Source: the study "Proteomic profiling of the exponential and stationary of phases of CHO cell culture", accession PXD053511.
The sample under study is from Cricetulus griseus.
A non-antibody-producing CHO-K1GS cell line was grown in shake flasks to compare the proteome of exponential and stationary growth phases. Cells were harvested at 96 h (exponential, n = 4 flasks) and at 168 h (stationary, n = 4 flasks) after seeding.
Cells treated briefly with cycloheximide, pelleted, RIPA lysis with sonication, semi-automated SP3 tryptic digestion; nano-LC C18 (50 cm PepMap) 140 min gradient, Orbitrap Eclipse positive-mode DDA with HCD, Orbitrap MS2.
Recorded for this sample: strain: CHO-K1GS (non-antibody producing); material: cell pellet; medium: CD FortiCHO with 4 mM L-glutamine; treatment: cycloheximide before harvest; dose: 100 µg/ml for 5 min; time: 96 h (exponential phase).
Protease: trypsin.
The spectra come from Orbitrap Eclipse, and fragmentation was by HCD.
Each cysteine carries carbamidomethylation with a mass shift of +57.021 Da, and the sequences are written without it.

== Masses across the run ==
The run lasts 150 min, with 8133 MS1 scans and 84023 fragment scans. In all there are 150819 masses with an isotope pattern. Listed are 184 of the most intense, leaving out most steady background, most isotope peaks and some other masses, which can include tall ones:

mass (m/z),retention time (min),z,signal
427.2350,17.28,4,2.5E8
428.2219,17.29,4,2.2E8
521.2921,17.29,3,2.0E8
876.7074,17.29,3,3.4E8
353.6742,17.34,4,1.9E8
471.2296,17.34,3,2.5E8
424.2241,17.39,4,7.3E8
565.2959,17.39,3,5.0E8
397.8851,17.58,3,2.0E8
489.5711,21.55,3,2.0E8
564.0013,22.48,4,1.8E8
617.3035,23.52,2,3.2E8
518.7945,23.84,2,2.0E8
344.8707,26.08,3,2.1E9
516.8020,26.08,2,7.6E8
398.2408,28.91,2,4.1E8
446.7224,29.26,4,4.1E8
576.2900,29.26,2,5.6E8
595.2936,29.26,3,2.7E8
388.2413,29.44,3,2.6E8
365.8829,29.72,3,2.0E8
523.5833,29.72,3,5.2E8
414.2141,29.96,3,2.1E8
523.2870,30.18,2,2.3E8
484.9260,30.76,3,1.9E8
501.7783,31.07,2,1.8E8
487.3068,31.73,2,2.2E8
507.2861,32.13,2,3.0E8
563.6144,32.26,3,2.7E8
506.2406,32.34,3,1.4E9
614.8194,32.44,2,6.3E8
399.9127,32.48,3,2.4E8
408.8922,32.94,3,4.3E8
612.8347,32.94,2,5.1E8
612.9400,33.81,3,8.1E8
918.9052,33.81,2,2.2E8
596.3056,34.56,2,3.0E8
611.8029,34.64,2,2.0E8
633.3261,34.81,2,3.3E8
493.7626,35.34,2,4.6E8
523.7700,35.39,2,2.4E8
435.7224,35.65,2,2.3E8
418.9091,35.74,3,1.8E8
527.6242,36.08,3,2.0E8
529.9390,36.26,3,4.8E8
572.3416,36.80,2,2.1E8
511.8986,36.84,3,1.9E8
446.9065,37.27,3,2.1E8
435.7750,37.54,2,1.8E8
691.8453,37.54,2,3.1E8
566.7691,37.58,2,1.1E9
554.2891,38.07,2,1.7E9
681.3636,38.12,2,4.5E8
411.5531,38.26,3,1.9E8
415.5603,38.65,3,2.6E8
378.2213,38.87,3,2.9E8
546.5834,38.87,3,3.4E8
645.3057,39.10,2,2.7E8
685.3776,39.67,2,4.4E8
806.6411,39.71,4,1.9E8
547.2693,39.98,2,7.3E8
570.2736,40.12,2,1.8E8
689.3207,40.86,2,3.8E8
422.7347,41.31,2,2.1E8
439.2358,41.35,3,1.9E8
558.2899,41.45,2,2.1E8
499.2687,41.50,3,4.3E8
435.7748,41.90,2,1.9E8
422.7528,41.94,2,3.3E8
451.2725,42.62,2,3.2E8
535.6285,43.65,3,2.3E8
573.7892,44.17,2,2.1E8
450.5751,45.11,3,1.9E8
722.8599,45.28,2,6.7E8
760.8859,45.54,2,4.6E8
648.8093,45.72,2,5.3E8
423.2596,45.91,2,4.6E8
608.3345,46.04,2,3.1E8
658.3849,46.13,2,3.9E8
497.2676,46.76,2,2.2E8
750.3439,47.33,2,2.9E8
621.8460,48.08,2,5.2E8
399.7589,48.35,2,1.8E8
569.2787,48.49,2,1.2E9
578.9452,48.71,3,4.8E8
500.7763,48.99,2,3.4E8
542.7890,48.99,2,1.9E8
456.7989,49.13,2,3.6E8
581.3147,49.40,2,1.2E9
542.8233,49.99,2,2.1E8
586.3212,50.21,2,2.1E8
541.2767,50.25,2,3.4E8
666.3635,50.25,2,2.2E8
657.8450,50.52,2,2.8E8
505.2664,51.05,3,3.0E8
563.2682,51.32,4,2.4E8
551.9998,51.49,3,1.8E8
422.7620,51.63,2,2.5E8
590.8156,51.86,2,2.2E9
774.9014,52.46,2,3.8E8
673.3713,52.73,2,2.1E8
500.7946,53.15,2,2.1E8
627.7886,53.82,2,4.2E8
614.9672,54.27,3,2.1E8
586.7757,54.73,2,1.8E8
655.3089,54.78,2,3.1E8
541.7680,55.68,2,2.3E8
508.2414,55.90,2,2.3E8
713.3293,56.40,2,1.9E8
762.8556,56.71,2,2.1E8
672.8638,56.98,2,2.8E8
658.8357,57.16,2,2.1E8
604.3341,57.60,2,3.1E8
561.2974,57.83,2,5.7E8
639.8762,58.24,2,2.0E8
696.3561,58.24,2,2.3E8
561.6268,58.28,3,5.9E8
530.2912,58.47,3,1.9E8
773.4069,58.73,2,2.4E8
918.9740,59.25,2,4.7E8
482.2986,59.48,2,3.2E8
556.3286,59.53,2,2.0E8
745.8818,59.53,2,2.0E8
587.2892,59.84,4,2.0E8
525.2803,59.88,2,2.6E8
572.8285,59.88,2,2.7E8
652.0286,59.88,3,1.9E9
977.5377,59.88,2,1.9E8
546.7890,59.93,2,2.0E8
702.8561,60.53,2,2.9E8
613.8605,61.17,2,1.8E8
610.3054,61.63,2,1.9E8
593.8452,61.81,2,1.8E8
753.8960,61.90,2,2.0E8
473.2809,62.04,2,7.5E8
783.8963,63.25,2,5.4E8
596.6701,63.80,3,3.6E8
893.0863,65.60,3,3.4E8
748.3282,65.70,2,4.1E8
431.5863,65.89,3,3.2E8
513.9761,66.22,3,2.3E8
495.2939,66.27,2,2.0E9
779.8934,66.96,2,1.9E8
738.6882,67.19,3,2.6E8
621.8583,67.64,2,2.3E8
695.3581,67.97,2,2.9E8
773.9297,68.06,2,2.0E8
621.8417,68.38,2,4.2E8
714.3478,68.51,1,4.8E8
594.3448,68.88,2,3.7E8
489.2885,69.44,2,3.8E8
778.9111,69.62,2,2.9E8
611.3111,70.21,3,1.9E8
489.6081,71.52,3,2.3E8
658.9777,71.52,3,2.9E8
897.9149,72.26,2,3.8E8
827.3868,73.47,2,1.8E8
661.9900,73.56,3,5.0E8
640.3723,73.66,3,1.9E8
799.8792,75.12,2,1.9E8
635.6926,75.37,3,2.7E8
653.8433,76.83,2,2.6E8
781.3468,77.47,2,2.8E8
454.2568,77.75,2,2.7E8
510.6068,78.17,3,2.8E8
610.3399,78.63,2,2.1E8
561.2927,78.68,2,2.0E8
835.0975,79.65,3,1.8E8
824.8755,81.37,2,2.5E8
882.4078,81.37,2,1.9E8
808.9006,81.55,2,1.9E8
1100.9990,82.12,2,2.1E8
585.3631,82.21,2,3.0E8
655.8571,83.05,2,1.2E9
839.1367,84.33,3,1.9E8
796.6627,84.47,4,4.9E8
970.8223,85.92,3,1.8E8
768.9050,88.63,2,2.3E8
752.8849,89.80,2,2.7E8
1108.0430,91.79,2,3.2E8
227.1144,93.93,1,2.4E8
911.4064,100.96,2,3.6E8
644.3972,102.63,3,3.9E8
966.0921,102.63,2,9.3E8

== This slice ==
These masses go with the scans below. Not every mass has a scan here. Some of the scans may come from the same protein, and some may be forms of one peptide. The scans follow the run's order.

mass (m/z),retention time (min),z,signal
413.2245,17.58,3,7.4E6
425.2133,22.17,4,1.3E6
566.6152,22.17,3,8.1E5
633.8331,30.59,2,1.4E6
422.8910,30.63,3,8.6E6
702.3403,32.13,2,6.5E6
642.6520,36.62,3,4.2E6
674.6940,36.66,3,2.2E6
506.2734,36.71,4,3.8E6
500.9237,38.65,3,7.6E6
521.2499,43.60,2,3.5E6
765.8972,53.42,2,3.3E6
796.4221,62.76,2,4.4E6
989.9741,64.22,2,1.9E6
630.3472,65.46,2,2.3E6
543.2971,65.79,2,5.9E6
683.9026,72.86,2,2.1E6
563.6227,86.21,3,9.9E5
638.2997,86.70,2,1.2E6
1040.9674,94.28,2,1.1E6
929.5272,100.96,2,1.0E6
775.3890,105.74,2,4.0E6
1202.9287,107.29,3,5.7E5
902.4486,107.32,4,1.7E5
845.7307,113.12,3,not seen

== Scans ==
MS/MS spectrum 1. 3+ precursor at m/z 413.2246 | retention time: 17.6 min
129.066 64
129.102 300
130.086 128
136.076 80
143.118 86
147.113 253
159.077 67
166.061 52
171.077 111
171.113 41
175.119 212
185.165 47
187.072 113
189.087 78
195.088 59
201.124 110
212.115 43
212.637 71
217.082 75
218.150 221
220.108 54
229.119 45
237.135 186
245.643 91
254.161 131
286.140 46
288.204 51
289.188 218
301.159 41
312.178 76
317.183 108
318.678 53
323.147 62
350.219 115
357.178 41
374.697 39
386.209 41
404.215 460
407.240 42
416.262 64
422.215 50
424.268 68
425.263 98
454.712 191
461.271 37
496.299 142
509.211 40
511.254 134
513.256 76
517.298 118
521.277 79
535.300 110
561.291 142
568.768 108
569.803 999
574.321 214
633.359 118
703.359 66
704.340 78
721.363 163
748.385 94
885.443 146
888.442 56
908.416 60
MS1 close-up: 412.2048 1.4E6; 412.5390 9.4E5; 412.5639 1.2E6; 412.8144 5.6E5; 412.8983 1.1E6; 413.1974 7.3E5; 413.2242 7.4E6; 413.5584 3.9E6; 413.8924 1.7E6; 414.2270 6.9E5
Labelled peaks: 147.113 y(1), 218.150 y(2), 289.188 y(3), 404.215 y(4), 517.298 y(5), 574.321 y(6), 703.359 y(7), 888.442 y(9), 513.256 y(10)^2, 350.219 b(3), 407.240 b(4), 535.300 b(5), 721.363 b(7), 129.102 y(1)-18, 130.086 y(1)-17, 201.124 y(2)-17, 704.340 b(7)-17, 185.165 a(2), 286.140 internal GLD, 323.147 internal HGQ, 357.178 internal GLDA, 422.215 internal VHGQ
Candidates:
1. LVHGQEGLDAAK (very high)
From: Tyrosine--tRNA ligase (Yars2, A0A8C2MSX7)
Apparently also in the isolation window: TDLCDHALHR (3+), giving 175.119 y(1), 217.082 b(2), 312.178 y(2), 425.263 y(3), 496.299 y(4), 633.359 y(5), 748.385 y(6), 908.416 y(7)

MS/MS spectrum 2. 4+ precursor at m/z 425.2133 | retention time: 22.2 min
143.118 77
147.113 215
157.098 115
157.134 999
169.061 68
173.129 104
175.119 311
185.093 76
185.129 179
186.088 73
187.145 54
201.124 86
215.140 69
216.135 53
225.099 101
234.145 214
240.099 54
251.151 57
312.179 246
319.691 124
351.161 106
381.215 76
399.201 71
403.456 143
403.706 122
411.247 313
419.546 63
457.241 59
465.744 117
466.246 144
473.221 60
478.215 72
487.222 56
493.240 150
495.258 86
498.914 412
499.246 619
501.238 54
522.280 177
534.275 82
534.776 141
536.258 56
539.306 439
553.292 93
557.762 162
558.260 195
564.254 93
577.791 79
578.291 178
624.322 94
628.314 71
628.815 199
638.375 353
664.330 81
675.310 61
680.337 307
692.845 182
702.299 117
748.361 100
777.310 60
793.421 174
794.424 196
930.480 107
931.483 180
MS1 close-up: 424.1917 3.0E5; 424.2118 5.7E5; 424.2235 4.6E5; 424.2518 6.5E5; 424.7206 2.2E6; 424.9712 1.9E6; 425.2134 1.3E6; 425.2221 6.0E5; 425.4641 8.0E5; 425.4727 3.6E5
Labelled peaks: 175.119 y(1), 312.179 y(2), 411.247 y(3), 539.306 y(4), 638.375 y(5), 319.691 y(5)^2, 403.456 y(13)^4, 185.093 b(2), 473.221 b(4), 522.280 y(4)-17, 157.098 a(2), 403.706 y(13)^4 isotope
Candidates:
1. SPCKEEETVVQVHR (very high)
From: Nuclear pore complex protein Nup214 (Nup214, A0A9J7JWP6)
Apparently also in the isolation window: AIQGATSHHLGQNFSK (4+), giving 147.113 y(1), 185.129 b(2), 234.145 y(2), 381.215 y(3), 495.258 y(4), 680.337 y(6), 793.421 y(7), 930.480 y(8)

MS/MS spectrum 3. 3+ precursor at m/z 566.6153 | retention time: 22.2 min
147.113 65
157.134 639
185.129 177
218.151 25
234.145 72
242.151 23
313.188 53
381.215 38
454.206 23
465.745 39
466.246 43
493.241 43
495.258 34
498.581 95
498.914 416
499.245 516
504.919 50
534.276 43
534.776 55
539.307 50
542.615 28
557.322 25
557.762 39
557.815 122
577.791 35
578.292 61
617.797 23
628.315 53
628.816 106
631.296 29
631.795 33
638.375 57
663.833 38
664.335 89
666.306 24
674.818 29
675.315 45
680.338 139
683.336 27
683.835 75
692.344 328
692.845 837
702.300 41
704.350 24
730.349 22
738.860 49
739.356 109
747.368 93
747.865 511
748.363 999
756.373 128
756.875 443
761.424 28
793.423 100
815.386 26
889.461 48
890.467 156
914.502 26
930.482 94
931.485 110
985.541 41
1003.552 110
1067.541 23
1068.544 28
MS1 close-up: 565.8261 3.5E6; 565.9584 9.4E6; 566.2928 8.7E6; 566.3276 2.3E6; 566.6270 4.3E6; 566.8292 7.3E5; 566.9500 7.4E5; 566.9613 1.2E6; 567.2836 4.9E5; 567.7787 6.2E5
Labelled peaks: 539.307 y(4), 638.375 y(5), 748.363 y(12)-18^2
Candidates:
1. SPCKEEETVVQVHR (low)
From: Nuclear pore complex protein Nup214 (Nup214, A0A9J7JWP6), if the peptide is right
Apparently also in the isolation window: AIQGATSHHLGQNFSK (3+), giving 147.113 y(1), 185.129 b(2), 234.145 y(2), 313.188 b(3), 381.215 y(3), 495.258 y(4), 680.338 y(6), 793.423 y(7), 930.482 y(8), 1067.541 y(9)

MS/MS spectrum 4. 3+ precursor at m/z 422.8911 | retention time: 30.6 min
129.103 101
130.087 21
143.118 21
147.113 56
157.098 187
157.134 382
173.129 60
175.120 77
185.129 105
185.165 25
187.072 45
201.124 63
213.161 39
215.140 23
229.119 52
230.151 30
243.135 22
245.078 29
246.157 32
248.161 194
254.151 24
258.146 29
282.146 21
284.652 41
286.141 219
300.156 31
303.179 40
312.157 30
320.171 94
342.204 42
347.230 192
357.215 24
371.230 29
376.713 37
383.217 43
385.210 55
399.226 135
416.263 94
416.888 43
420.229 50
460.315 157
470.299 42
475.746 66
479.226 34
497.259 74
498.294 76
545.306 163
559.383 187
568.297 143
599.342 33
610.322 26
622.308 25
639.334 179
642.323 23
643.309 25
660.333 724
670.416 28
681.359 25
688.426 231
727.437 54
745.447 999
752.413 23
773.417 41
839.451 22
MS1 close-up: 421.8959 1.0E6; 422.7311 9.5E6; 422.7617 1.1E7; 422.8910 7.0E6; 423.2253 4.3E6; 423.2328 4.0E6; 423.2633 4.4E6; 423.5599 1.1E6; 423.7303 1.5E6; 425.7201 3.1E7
Labelled peaks: 175.120 y(1), 246.157 y(2), 383.217 y(3), 497.259 y(4), 568.297 y(5), 284.652 y(5)^2, 639.334 y(6), 320.171 y(6)^2, 752.413 y(7), 376.713 y(7)^2, 839.451 y(8), 420.229 y(8)^2, 622.308 y(6)-17, 475.746 y(9)-18^2, 282.146 b(3)-17, 610.322 b(6)-18, 681.359 b(7)-18, 416.888 precursor-18^3
Candidates:
1. QGLESLAANHAR (very high)
From: Tyrosine--tRNA ligase (Yars2, A0A8C2MSX7)

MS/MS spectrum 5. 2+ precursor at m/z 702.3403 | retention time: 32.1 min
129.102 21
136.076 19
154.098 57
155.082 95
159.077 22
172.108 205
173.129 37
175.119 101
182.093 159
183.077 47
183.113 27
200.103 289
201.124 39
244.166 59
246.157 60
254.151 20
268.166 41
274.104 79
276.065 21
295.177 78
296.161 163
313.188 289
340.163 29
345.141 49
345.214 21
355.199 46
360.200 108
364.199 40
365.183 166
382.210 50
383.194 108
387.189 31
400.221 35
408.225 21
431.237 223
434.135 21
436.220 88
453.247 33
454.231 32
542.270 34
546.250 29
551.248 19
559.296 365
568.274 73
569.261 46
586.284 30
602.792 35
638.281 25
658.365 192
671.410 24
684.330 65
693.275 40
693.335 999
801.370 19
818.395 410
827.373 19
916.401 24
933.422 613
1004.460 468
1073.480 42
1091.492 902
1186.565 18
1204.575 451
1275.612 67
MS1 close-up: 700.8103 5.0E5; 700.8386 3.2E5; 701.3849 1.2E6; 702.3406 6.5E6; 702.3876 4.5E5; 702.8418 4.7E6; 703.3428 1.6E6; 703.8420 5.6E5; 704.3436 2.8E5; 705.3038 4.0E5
Labelled peaks: 175.119 y(1), 246.157 y(2), 360.200 y(3), 431.237 y(4), 559.296 y(5), 658.365 y(6), 818.395 y(7), 933.422 y(8), 1004.460 y(9), 1091.492 y(10), 546.250 y(10)^2, 1204.575 y(11), 602.792 y(11)^2, 1275.612 y(12), 200.103 b(2), 313.188 b(3), 400.221 b(4), 586.284 b(6), 542.270 y(5)-17, 801.370 y(7)-17, 916.401 y(8)-17, 1073.480 y(10)-18, 1186.565 y(11)-18, 182.093 b(2)-18, 183.077 b(2)-17, 295.177 b(3)-18, 296.161 b(3)-17, 382.210 b(4)-18, 383.194 b(4)-17, 453.247 b(5)-18, 454.231 b(5)-17, 568.274 b(6)-18, 569.261 b(6)-17, 827.373 b(8)-18, 172.108 a(2), 693.335 precursor-18^2, 159.077 internal SA, 173.129 internal LS-28, 183.113 internal LS-18, 201.124 internal LS, 274.104 internal SAD, 276.065 internal DC, 387.189 internal LSAD, 434.135 internal SADC
Candidates:
1. QALSADCVQANAR (very high)
From: Tyrosine--tRNA ligase (Yars2, A0A8C2MSX7)

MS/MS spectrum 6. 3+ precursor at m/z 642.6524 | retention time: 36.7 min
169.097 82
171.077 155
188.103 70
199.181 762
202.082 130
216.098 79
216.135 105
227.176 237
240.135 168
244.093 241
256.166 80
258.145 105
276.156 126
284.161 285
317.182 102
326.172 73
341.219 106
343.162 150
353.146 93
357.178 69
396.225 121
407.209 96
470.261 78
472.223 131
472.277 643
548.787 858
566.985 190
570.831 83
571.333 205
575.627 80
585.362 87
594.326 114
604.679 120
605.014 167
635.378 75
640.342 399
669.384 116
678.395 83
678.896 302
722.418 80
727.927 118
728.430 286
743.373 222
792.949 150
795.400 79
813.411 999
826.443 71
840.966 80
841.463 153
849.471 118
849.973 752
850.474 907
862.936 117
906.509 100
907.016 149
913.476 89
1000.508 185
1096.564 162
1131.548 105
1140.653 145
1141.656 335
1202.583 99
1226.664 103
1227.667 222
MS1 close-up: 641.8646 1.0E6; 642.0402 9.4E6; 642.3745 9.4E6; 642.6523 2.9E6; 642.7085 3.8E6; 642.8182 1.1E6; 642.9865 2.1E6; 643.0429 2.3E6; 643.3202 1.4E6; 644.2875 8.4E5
Labelled peaks: 640.342 y(6), 826.443 y(8), 913.476 y(9), 1000.508 y(10), 1131.548 y(11), 1202.583 y(12), 743.373 y(15)^2, 862.936 y(18)^2, 575.627 y(18)^3, 202.082 b(2), 795.400 b(9), 353.146 b(4)-17
Candidates:
1. SNPAAPSVAMSSSVPHSTAK (high)
From: Nuclear pore complex protein Nup214 (Nup214, A0A9J7JWP6)

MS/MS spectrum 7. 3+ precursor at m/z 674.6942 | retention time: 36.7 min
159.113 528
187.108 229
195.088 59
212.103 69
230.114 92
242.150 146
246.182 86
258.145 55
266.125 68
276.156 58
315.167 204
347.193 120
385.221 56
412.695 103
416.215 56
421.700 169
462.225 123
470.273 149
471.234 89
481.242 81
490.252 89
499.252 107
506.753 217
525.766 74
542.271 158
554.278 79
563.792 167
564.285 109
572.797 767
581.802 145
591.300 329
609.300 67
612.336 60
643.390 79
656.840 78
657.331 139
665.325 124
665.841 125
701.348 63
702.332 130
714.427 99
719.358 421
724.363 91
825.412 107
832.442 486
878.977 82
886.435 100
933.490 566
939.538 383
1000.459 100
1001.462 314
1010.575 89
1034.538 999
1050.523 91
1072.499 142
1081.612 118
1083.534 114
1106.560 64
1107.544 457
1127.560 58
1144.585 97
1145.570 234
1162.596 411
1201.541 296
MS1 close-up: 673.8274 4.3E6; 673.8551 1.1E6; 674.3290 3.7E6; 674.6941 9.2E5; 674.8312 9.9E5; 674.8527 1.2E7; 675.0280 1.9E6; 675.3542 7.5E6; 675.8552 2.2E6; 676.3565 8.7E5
Labelled peaks: 643.390 y(7), 714.427 y(8), 939.538 y(10), 470.273 y(10)^2, 1010.575 y(11), 1081.612 y(12), 878.977 y(19)^2, 195.088 b(2), 266.125 b(3), 421.700 b(9)^2, 471.234 b(10)^2, 506.753 b(11)^2, 1083.534 b(12), 542.271 b(12)^2, 412.695 b(9)-18^2, 462.225 b(10)-18^2, 242.150 internal VAA
Candidates:
1. HGAPGPSHTVAAPQAAAAAALR (high)
From: Nuclear pore complex protein Nup214 (Nup214, A0A9J7JWP6)
Apparently also in the isolation window: SVQTTLQTDEVK (2+), giving 187.108 b(2), 246.182 y(2), 315.167 b(3), 416.215 b(4), 490.252 y(4), 591.300 y(5), 719.358 y(6), 832.442 y(7), 933.490 y(8), 1034.538 y(9), 1162.596 y(10)

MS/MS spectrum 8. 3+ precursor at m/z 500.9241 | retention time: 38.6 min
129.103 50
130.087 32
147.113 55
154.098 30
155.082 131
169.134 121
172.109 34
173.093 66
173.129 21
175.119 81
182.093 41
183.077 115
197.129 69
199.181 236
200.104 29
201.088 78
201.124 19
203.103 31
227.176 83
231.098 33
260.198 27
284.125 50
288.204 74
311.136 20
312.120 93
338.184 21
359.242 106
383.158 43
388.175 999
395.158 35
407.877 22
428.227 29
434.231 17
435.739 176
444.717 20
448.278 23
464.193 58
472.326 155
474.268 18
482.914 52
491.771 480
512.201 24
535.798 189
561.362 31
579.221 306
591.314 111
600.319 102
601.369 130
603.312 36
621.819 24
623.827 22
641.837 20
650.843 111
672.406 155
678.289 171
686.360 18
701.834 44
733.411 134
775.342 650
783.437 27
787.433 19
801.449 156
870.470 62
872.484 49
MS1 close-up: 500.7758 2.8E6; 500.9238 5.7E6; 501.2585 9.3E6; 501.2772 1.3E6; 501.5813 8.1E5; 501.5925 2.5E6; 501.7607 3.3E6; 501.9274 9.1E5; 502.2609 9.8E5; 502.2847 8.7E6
Labelled peaks: 147.113 y(1), 260.198 y(2), 448.278 y(4), 561.362 y(5), 733.411 y(7), 870.470 y(8), 435.739 y(8)^2, 535.798 y(10)^2, 600.319 y(11)^2, 650.843 y(12)^2, 434.231 y(12)^3, 686.360 y(13)^2, 201.088 b(2), 129.103 y(1)-18, 130.087 y(1)-17, 591.314 y(11)-18^2, 641.837 y(12)-18^2, 183.077 b(2)-18, 284.125 b(3)-18, 173.093 a(2), 338.184 internal SLH
Candidates:
1. EATESLHGDISTLK (very high)
From: Nuclear pore complex protein Nup214 (Nup214, A0A9J7JWP6)
Apparently also in the isolation window: QAEAELALR (2+), giving 175.119 y(1), 200.104 b(2), 288.204 y(2), 359.242 y(3), 472.326 y(4), 601.369 y(5), 672.406 y(6), 801.449 y(7), 872.484 y(8)

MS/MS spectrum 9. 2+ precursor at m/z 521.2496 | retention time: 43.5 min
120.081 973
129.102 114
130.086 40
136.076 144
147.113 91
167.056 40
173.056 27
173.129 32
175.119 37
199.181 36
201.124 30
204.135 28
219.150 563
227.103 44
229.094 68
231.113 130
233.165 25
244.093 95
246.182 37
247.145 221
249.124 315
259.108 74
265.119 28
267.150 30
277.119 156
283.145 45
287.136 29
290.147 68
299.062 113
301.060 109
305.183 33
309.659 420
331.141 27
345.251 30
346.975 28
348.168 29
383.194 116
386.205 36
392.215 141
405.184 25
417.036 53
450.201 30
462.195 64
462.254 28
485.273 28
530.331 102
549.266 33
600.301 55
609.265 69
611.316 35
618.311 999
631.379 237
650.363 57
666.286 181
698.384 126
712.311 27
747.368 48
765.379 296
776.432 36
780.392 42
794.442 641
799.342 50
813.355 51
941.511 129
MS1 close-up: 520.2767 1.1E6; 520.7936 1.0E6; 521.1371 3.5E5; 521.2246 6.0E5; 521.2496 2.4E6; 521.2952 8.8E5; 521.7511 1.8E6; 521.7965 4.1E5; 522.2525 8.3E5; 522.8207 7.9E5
Labelled peaks: 147.113 y(1), 305.183 y(3), 392.215 y(4), 618.311 y(6), 309.659 y(6)^2, 765.379 y(7), 383.194 y(7)^2, 277.119 b(2), 129.102 y(1)-18, 130.086 y(1)-17, 600.301 y(6)-18, 747.368 y(7)-18, 259.108 b(2)-18, 249.124 a(2), 227.103 internal PE, 120.081 immonium F
Candidates:
1. EFFPESGTK (very high)
From: Tyrosine--tRNA ligase (Yars2, A0A8C2MSX7)
Apparently also in the isolation window: VFYTGQVVK (2+), giving 246.182 y(2), 247.145 b(2), 345.251 y(3), 530.331 y(5), 631.379 y(6), 794.442 y(7), 941.511 y(8)

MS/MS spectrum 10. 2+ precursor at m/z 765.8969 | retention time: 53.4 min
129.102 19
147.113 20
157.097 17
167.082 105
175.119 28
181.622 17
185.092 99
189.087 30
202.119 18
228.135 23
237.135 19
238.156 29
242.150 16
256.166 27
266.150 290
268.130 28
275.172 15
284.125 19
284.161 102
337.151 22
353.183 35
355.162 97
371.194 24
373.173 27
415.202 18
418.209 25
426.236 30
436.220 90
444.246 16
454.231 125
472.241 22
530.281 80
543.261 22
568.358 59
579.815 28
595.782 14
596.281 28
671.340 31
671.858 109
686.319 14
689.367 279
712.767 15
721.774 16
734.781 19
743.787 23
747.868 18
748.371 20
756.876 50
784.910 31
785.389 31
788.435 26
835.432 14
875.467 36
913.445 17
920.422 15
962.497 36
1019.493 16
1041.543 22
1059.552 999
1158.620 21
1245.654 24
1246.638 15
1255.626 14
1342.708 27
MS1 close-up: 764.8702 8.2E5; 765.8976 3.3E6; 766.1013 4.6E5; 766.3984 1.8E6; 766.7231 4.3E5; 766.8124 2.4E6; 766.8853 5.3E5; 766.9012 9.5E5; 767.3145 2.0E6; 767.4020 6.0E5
Labelled peaks: 147.113 y(1), 275.172 y(2), 689.367 y(6), 788.435 y(7), 875.467 y(8), 962.497 y(9), 1059.552 y(10), 530.281 y(10)^2, 1158.620 y(11), 579.815 y(11)^2, 1245.654 y(12), 1342.708 y(13), 671.858 y(13)^2, 189.087 b(2), 373.173 b(4), 472.241 b(5), 129.102 y(1)-18, 1041.543 y(10)-18, 268.130 b(3)-18, 355.162 b(4)-18, 454.231 b(5)-18, 444.246 a(5), 157.097 internal PS-28, 167.082 internal PS-18, 185.092 internal PS, 228.135 internal VQ, 266.150 internal PSV-18, 284.161 internal PSV, 371.194 internal SVPS, 415.202 internal VPSM, 543.261 internal PSMVQ
Candidates:
1. STPSVPSSVPSMVQK (very high)
From: Nuclear pore complex protein Nup214 (Nup214, A0A9J7JWP6)

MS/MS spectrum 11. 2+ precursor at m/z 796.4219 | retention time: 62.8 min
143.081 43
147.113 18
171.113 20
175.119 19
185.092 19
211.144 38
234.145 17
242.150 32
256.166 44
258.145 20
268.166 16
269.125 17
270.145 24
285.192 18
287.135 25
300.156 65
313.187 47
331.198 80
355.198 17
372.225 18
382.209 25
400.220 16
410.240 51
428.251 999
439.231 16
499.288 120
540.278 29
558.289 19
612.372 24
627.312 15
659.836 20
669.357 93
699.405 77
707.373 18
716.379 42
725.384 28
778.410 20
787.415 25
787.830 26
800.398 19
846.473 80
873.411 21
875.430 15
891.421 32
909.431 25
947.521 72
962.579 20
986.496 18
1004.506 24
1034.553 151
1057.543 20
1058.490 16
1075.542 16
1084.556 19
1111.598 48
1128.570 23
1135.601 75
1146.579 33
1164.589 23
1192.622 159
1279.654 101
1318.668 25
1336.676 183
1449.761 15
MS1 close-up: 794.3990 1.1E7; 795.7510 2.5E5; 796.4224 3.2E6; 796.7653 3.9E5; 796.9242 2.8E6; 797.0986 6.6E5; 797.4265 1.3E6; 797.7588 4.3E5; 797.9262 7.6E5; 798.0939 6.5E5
Labelled peaks: 147.113 y(1), 234.145 y(2), 331.198 y(3), 428.251 y(4), 499.288 y(5), 612.372 y(6), 699.405 y(7), 846.473 y(8), 947.521 y(9), 1034.553 y(10), 1135.601 y(11), 1192.622 y(12), 1279.654 y(13), 1336.676 y(14), 1449.761 y(15), 725.384 y(15)^2, 143.081 b(2), 256.166 b(3), 313.187 b(4), 400.220 b(5), 558.289 b(7), 1164.589 b(13), 410.240 y(4)-18, 1318.668 y(14)-18, 659.836 y(14)-18^2, 716.379 y(15)-18^2, 382.209 b(5)-18, 439.231 b(6)-18, 540.278 b(7)-18, 627.312 b(8)-18, 875.430 b(10)-18, 1075.542 b(12)-18, 1146.579 b(13)-18, 285.192 a(4), 372.225 a(5), 787.415 precursor-18^2, 171.113 internal LG, 185.092 internal PS, 242.150 internal ALG, 258.145 internal LGS
Candidates:
1. AALGSGTSTFSLAPPSK (very high)
From: Nuclear pore complex protein Nup214 (Nup214, A0A9J7JWP6)
Apparently also in the isolation window: GKGHLLLAATPGLVEEMPPAQEK (3+), giving 669.357 y(6), 800.398 y(7), 962.579 b(10), 1058.490 y(9)

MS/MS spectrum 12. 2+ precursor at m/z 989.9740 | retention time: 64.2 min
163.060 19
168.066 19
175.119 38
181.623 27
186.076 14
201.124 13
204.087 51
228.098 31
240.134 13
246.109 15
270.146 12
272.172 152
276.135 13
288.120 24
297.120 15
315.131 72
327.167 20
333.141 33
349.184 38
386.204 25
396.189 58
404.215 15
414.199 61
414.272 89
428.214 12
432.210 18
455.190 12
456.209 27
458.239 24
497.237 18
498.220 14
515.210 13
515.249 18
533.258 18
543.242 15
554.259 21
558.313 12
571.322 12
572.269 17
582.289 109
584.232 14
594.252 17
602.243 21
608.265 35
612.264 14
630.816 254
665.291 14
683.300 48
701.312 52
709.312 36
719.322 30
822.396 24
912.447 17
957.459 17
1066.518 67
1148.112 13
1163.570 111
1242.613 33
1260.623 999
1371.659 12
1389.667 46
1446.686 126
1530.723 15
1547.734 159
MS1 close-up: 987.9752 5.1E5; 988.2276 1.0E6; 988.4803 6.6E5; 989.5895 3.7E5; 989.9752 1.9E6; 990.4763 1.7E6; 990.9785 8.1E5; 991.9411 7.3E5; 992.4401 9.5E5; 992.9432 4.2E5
Labelled peaks: 175.119 y(1), 349.184 y(3), 608.265 y(6), 709.312 y(7), 822.396 y(8), 1066.518 y(10), 1163.570 y(11), 582.289 y(11)^2, 1260.623 y(12), 630.816 y(12)^2, 1389.667 y(13), 1446.686 y(14), 1547.734 y(15), 246.109 b(3), 333.141 b(4), 432.210 b(5), 533.258 b(6), 719.322 b(8), 1242.613 y(12)-18, 228.098 b(3)-18, 315.131 b(4)-18, 414.199 b(5)-18, 515.249 b(6)-18, 572.269 b(7)-18, 701.312 b(8)-18, 404.215 a(5), 201.124 internal VT, 288.120 internal TGE
Candidates:
1. SSASVTGEPPPFLTGSDSSR (very high)
From: Nuclear pore complex protein Nup214 (Nup214, A0A9J7JWP6)

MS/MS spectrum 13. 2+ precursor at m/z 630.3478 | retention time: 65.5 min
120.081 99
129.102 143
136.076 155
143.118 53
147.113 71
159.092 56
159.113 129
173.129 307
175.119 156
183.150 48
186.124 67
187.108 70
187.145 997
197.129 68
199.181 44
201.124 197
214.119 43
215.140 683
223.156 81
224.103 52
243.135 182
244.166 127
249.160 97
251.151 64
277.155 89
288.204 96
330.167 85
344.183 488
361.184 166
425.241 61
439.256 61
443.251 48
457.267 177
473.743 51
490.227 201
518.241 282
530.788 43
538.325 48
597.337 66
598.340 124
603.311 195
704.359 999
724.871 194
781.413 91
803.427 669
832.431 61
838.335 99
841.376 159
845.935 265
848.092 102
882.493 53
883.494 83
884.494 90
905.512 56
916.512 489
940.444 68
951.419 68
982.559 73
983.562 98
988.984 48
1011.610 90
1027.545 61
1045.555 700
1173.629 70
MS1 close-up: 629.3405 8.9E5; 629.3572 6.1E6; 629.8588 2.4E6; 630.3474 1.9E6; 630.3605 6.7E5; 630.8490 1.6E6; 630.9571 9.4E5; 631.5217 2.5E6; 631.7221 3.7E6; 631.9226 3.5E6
Labelled peaks: 175.119 y(1), 361.184 y(3), 490.227 y(4), 603.311 y(5), 704.359 y(6), 803.427 y(7), 916.512 y(8), 1045.555 y(9), 215.140 b(2), 344.183 b(3), 457.267 b(4), 1027.545 y(9)-18, 197.129 b(2)-18, 439.256 b(4)-18, 538.325 b(5)-18, 187.145 a(2), 173.129 internal VT-28, 201.124 internal VT, 243.135 internal LE, 443.251 internal ELVT
Candidates:
1. TLELVTIEGER (very high)
From: Nuclear pore complex protein Nup214 (Nup214, A0A9J7JWP6)
Apparently also in the isolation window: GHDLNEDGLVSWEEYK (3+), giving 147.113 y(1), 838.335 b(8), 841.376 y(6), 940.444 y(7), 951.419 b(9)

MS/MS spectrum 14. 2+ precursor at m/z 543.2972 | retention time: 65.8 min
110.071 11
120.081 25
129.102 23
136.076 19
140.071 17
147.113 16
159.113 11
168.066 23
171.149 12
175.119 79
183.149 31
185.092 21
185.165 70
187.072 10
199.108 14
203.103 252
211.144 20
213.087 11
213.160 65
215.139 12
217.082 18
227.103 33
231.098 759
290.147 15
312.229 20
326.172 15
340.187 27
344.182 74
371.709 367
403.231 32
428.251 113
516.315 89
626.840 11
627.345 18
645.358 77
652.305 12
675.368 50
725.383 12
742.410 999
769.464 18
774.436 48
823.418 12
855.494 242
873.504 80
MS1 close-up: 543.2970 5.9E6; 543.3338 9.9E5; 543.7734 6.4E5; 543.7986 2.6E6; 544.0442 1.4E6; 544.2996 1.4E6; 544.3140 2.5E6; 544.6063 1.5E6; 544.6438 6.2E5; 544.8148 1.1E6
Labelled peaks: 175.119 y(1), 290.147 y(2), 403.231 y(3), 516.315 y(4), 645.358 y(5), 742.410 y(6), 371.709 y(6)^2, 855.494 y(7), 428.251 y(7)^2, 231.098 b(2), 344.182 b(3), 627.345 y(5)-18, 725.383 y(6)-17, 213.087 b(2)-18, 326.172 b(3)-18, 203.103 a(2), 183.149 internal LP-28, 199.108 internal PE-28, 211.144 internal LP, 227.103 internal PE, 340.187 internal ELP
Candidates:
1. TELPELLDR (very high)
From: Tyrosine--tRNA ligase (Yars2, A0A8C2MSX7)
Apparently also in the isolation window: VIVVGDLSVGK (2+), giving 147.113 y(1), 213.160 b(2), 312.229 b(3), 675.368 y(7), 774.436 y(8), 873.504 y(9)

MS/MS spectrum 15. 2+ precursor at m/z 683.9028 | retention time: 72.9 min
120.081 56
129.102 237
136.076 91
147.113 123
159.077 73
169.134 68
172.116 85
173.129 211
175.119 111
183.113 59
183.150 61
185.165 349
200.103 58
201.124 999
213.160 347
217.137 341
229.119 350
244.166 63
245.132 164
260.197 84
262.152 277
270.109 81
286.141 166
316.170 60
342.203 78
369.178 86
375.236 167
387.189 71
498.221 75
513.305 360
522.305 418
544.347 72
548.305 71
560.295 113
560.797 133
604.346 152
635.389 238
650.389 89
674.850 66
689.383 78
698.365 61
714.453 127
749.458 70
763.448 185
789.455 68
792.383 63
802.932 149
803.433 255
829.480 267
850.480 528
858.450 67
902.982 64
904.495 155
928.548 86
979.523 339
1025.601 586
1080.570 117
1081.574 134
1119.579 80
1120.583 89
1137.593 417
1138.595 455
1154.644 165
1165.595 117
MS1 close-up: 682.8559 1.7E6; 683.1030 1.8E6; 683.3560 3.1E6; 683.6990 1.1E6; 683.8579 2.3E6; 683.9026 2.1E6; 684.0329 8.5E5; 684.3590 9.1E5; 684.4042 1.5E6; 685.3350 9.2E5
Labelled peaks: 147.113 y(1), 260.197 y(2), 544.347 y(5), 714.453 y(7), 829.480 y(8), 928.548 y(9), 1025.601 y(10), 513.305 y(10)^2, 1154.644 y(11), 213.160 b(2), 342.203 b(3), 129.102 y(1)-18, 185.165 a(2), 286.141 internal DGL, 369.178 internal PVDG
Candidates:
1. IVEPVDGLNVALK (very high)
From: Nuclear pore complex protein Nup214 (Nup214, A0A9J7JWP6)

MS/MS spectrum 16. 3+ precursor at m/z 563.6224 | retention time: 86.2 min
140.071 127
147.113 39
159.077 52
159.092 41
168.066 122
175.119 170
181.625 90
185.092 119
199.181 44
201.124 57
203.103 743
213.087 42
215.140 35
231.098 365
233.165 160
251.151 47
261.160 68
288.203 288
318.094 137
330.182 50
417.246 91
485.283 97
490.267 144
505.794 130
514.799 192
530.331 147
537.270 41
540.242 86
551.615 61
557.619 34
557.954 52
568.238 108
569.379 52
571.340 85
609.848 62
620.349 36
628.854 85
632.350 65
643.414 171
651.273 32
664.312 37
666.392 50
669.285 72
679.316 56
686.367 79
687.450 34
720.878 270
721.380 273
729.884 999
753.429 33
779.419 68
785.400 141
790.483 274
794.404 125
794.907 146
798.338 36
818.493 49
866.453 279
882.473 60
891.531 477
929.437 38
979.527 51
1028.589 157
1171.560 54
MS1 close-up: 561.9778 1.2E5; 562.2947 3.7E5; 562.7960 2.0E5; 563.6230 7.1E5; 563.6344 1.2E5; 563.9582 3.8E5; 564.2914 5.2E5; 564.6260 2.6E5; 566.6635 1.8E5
Labelled peaks: 175.119 y(1), 288.203 y(2), 417.246 y(3), 530.331 y(4), 643.414 y(5), 790.483 y(6), 891.531 y(7), 1028.589 y(8), 514.799 y(8)^2, 571.340 y(9)^2, 628.854 y(10)^2, 686.367 y(11)^2, 729.884 y(12)^2, 794.404 y(13)^2, 231.098 b(2), 505.794 y(8)-18^2, 720.878 y(12)-18^2, 785.400 y(13)-18^2, 213.087 b(2)-18, 203.103 a(2), 557.619 precursor-18^3, 233.165 internal FL-28, 251.151 internal LH, 261.160 internal FL, 318.094 internal SDD, 557.954 precursor-18^3 isotope, 721.380 y(12)-18^2 isotope, 794.907 y(13)^2 isotope
Candidates:
1. TESDDLHTFLLEIR (very high)
From: Nuclear pore complex protein Nup214 (Nup214, A0A9J7JWP6)

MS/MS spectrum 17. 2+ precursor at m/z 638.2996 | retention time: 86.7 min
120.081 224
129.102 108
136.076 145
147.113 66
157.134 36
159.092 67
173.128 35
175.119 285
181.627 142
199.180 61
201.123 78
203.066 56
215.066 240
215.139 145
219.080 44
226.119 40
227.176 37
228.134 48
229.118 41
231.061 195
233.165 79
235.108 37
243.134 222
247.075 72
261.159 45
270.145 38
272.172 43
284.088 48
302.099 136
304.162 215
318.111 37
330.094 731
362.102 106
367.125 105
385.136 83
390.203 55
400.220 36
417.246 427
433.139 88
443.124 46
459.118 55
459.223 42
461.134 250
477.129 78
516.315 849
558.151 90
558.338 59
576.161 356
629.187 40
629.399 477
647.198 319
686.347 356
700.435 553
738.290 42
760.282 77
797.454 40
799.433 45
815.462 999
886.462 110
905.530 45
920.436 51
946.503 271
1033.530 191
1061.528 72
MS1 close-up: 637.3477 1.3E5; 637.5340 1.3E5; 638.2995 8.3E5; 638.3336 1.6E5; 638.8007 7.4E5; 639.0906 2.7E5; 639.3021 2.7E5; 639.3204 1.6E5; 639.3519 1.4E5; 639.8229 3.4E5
Labelled peaks: 175.119 y(1), 304.162 y(2), 417.246 y(3), 516.315 y(4), 629.399 y(5), 700.435 y(6), 815.462 y(7), 946.503 y(8), 1061.528 y(9), 215.066 b(2), 330.094 b(3), 461.134 b(4), 576.161 b(5), 647.198 b(6), 760.282 b(7), 400.220 y(3)-17, 797.454 y(7)-18, 443.124 b(4)-18, 558.151 b(5)-18, 629.187 b(6)-18, 302.099 a(3), 433.139 a(4), 203.066 internal DD-28, 219.080 internal DM-28, 231.061 internal DD, 247.075 internal DM, 318.111 internal MDA, 362.102 internal DDM, 477.129 internal DDMD
Candidates:
1. [Acetyl]-GDDMDAIVLER (very high)
From: Nuclear pore complex protein Nup214 (Nup214, A0A9J7JWP6)
Apparently also in the isolation window: IEFSLPDLEGR (2+), giving 243.134 b(2), 390.203 b(3), 686.347 y(6), 799.433 y(7), 886.462 y(8), 1033.530 y(9)

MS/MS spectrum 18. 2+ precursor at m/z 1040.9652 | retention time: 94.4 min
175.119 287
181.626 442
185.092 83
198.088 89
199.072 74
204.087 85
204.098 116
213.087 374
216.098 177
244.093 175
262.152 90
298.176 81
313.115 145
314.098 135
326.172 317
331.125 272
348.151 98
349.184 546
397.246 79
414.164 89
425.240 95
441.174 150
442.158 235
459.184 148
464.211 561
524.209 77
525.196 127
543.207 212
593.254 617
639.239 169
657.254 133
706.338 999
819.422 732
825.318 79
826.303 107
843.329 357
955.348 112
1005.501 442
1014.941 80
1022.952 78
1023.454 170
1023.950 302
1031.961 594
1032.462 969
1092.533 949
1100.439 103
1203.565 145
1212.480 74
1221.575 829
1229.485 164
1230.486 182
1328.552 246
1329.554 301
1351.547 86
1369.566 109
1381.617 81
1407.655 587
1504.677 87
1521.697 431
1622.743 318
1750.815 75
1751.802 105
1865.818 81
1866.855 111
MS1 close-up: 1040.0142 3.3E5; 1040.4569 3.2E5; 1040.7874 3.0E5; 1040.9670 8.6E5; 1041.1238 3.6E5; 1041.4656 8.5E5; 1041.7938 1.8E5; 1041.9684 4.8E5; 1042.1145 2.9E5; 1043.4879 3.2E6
Labelled peaks: 175.119 y(1), 262.152 y(2), 349.184 y(3), 464.211 y(4), 593.254 y(5), 706.338 y(6), 819.422 y(7), 1005.501 y(8), 1092.533 y(9), 1221.575 y(10), 1407.655 y(11), 1521.697 y(12), 1622.743 y(13), 1750.815 y(14), 1865.818 y(15), 216.098 b(2), 331.125 b(3), 459.184 b(4), 1203.565 y(10)-18, 1504.677 y(12)-17, 198.088 b(2)-18, 199.072 b(2)-17, 313.115 b(3)-18, 314.098 b(3)-17, 441.174 b(4)-18, 442.158 b(4)-17, 543.207 b(5)-17, 657.254 b(6)-17, 843.329 b(7)-17, 1031.961 precursor-18^2, 244.093 internal DQ, 1032.462 precursor-18^2 isotope
Candidates:
1. QSDQTNWESWLLEDSSR (very high)
From: Nuclear pore complex protein Nup214 (Nup214, A0A9J7JWP6)

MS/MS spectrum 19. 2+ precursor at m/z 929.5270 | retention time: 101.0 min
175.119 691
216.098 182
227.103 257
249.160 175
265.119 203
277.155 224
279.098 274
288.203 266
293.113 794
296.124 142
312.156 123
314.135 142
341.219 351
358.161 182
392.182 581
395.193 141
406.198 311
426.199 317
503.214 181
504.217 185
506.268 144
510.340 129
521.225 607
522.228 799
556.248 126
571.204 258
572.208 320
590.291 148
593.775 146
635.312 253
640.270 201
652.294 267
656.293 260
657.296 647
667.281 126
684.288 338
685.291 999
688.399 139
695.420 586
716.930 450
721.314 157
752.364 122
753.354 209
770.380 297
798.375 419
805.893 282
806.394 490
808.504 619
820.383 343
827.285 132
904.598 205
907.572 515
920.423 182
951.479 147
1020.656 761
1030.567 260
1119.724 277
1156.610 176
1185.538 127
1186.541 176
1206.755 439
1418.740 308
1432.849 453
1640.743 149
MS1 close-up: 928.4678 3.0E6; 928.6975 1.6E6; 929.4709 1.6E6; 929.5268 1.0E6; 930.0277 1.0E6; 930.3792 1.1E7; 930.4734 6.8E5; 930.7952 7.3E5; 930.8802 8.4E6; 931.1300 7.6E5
Labelled peaks: 510.340 y(4), 695.420 y(6), 808.504 y(7), 907.572 y(8), 1020.656 y(9), 1119.724 y(10), 1206.755 y(11), 1432.849 y(13), 716.930 y(13)^2, 312.156 b(3), 426.199 b(4), 652.294 b(6), 951.479 b(9), 721.314 b(7)-18, 820.383 b(8)-18, 296.124 internal PES-18, 314.135 internal PES
Candidates:
1. [Gln->pyro-Glu]-QVTNPESVLVIGQHILK (very high)
From: Tyrosine--tRNA ligase (Yars2, A0A8C2MSX7)

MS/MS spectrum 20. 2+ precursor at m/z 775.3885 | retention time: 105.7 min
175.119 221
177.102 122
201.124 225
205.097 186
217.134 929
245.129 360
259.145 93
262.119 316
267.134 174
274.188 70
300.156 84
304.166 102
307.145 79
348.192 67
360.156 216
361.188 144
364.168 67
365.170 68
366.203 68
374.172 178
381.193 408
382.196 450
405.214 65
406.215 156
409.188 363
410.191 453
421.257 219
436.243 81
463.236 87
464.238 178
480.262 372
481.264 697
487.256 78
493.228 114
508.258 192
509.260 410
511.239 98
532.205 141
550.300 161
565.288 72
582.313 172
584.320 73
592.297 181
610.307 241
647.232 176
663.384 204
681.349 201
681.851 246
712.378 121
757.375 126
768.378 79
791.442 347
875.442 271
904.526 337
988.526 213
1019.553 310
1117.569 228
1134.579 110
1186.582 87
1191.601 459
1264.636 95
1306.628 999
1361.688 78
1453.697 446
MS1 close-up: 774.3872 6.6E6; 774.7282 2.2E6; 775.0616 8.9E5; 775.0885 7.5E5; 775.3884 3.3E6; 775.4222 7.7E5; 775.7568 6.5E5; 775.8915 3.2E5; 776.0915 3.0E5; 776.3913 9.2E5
Labelled peaks: 175.119 y(1), 274.188 y(2), 421.257 y(3), 584.320 y(4), 712.378 y(5), 875.442 y(6), 988.526 y(7), 1117.569 y(8), 1264.636 y(9), 1361.688 y(10), 681.349 y(10)^2, 681.851 y(10)^2 isotope
Candidates:
1. TSPFELYQYFVR (high)
From: Tyrosine--tRNA ligase (Yars2, A0A8C2MSX7)

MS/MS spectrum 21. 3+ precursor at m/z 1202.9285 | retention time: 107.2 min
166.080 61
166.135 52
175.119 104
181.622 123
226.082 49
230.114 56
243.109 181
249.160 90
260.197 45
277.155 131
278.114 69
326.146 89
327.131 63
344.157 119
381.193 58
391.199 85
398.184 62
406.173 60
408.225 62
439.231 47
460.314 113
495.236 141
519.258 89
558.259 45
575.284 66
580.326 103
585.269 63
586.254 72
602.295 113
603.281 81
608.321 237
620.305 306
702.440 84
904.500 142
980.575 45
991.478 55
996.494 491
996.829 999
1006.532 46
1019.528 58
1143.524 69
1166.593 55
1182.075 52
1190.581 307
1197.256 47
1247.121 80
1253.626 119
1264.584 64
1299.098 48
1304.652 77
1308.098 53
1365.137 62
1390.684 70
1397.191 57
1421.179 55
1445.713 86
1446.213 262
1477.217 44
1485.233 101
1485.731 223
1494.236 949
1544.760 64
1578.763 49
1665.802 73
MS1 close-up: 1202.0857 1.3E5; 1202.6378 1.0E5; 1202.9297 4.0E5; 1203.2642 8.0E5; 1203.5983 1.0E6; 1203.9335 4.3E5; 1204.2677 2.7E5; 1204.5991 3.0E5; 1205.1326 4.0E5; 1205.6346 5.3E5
Labelled peaks: 260.197 y(2), 460.314 y(4), 702.440 y(6), 904.500 y(8), 1019.528 y(9), 1166.593 y(10), 1253.626 y(11), 1390.684 y(12), 1578.763 y(14), 1665.802 y(15), 991.478 y(18)^2, 1190.581 y(22)^2, 1247.121 y(23)^2, 1397.191 y(25)^2, 1445.713 y(26)^2, 1494.236 y(27)^2, 1544.760 y(28)^2, 277.155 b(2), 391.199 b(3), 519.258 b(4), 620.305 b(5), 575.284 y(10)-17^2, 1182.075 y(22)-17^2, 1485.233 y(27)-18^2, 1485.731 y(27)-17^2, 602.295 b(5)-18, 603.281 b(5)-17, 249.160 a(2), 1197.256 precursor-17^3, 230.114 internal QT, 243.109 internal NQ, 278.114 internal YN, 326.146 internal STH, 344.157 internal NQT, 381.193 internal PPW, 398.184 internal PWN, 406.173 internal YNQ, 495.236 internal PPWN, 608.321 internal PPWNL, 1446.213 y(26)^2 isotope
Candidates:
1. LYNQTPPWNLPSTLSTQSSTHSFDSDLESLLK (very high)
From: Nuclear pore complex protein Nup214 (Nup214, A0A9J7JWP6)

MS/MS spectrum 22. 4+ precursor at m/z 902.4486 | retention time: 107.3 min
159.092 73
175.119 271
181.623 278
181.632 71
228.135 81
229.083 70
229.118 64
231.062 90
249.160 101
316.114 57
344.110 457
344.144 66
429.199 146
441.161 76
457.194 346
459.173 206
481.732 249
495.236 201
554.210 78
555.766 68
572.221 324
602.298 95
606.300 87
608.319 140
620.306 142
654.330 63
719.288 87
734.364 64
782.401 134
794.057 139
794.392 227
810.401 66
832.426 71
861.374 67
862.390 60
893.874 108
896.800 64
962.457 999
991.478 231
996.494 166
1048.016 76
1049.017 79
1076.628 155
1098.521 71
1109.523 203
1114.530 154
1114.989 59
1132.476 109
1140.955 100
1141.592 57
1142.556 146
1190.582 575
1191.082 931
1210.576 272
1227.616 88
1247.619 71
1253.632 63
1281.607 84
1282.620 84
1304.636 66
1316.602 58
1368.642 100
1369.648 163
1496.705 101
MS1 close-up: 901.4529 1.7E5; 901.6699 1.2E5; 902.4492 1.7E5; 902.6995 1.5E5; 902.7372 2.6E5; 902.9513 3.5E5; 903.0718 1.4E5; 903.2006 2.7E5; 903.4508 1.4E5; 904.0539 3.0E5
The same neutral mass as scan 21, in a different charge state and at about the same time. Shared peaks include that scan's b(5), y(11), y(18)^2 and y(22)^2.
Labelled peaks: 1253.632 y(11), 991.478 y(18)^2, 1048.016 y(19)^2, 1190.582 y(22)^2, 794.057 y(22)^3, 996.494 y(27)^3, 620.306 b(5), 1114.530 b(9), 1227.616 b(10), 602.298 b(5)-18, 249.160 a(2), 495.236 internal PPWN, 608.319 internal PPWNL, 159.092 immonium W, 794.392 y(22)^3 isotope, 1191.082 y(22)^2 isotope
Candidates:
1. LYNQTPPWNLPSTLSTQSSTHSFDSDLESLLK (low)
From: Nuclear pore complex protein Nup214 (Nup214, A0A9J7JWP6), if the peptide is right

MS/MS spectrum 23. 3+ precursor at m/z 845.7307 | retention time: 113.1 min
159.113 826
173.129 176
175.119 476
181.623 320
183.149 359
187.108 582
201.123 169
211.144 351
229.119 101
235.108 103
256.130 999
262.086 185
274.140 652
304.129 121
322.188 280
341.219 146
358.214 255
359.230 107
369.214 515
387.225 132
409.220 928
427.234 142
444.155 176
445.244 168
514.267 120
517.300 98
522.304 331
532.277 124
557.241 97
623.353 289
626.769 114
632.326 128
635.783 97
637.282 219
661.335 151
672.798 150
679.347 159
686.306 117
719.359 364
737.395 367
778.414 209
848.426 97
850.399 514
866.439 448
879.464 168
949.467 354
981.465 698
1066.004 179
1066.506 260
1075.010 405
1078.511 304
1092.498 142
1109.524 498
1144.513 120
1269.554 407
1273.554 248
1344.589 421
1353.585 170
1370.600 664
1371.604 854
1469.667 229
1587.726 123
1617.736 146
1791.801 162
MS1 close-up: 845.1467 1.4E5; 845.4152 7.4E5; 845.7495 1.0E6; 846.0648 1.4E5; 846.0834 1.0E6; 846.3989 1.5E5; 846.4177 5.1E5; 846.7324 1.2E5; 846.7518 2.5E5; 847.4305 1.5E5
Labelled peaks: 517.300 y(4), 632.326 y(5), 719.359 y(6), 850.399 y(7), 949.467 y(8), 1078.511 y(9), 262.086 b(2), 444.155 b(4), 557.241 b(5), 1144.513 b(10), 1273.554 b(11), 637.282 b(11)^2, 1344.589 b(12), 672.798 b(12)^2, 981.465 y(17)-17^2
Candidates:
1. CTQ[Ammonia-loss]ALYHSSIEALEVMSDQELK (low)
From: Tyrosine--tRNA ligase (Yars2, A0A8C2MSX7), if the peptide is right

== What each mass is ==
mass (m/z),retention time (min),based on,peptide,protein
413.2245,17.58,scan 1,LVHGQEGLDAAK,Yars2
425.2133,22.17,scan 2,SPCKEEETVVQVHR,Nup214
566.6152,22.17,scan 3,SPCKEEETVVQVHR (uncertain),"Nup214, if the peptide is right"
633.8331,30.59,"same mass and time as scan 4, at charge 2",QGLESLAANHAR,Yars2
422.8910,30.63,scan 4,QGLESLAANHAR,Yars2
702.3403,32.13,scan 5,QALSADCVQANAR,Yars2
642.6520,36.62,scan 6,SNPAAPSVAMSSSVPHSTAK,Nup214
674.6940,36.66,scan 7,HGAPGPSHTVAAPQAAAAAALR,Nup214
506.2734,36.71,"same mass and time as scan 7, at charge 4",HGAPGPSHTVAAPQAAAAAALR,Nup214
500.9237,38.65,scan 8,EATESLHGDISTLK,Nup214
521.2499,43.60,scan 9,EFFPESGTK,Yars2
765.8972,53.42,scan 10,STPSVPSSVPSMVQK,Nup214
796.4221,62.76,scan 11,AALGSGTSTFSLAPPSK,Nup214
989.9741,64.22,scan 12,SSASVTGEPPPFLTGSDSSR,Nup214
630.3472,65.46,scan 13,TLELVTIEGER,Nup214
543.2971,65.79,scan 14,TELPELLDR,Yars2
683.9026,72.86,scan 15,IVEPVDGLNVALK,Nup214
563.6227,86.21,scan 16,TESDDLHTFLLEIR,Nup214
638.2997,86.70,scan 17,[Acetyl]-GDDMDAIVLER,Nup214
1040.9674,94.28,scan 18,QSDQTNWESWLLEDSSR,Nup214
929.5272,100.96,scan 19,[Gln->pyro-Glu]-QVTNPESVLVIGQHILK,Yars2
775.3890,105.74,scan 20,TSPFELYQYFVR,Yars2
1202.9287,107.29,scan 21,LYNQTPPWNLPSTLSTQSSTHSFDSDLESLLK,Nup214
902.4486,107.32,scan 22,LYNQTPPWNLPSTLSTQSSTHSFDSDLESLLK (uncertain),"Nup214, if the peptide is right"
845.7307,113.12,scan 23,CTQ[Ammonia-loss]ALYHSSIEALEVMSDQELK (uncertain),"Yars2, if the peptide is right"

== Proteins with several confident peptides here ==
- Scans 1, 4, 5, 9, 14, 19 and 20: 7 peptides of Tyrosine--tRNA ligase (Yars2, A0A8C2MSX7). These scans cover residues 44-61, 125-137, 141-152, 292-303, 351-362 and 435-451 of its 472 residues. Scan 23 may belong here too.
- Scans 2, 6, 7, 8, 10, 11, 12, 13, 15, 16, 17, 18 and 21: 13 peptides of Nuclear pore complex protein Nup214 (Nup214, A0A9J7JWP6). These scans cover residues 2-12, 80-92, 332-348, 416-426, 490-526, 648-662, 739-766, 885-916, 995-1008, 1071-1092 and 1124-1143 of its 2079 residues. Scans 3 and 22 may belong here too.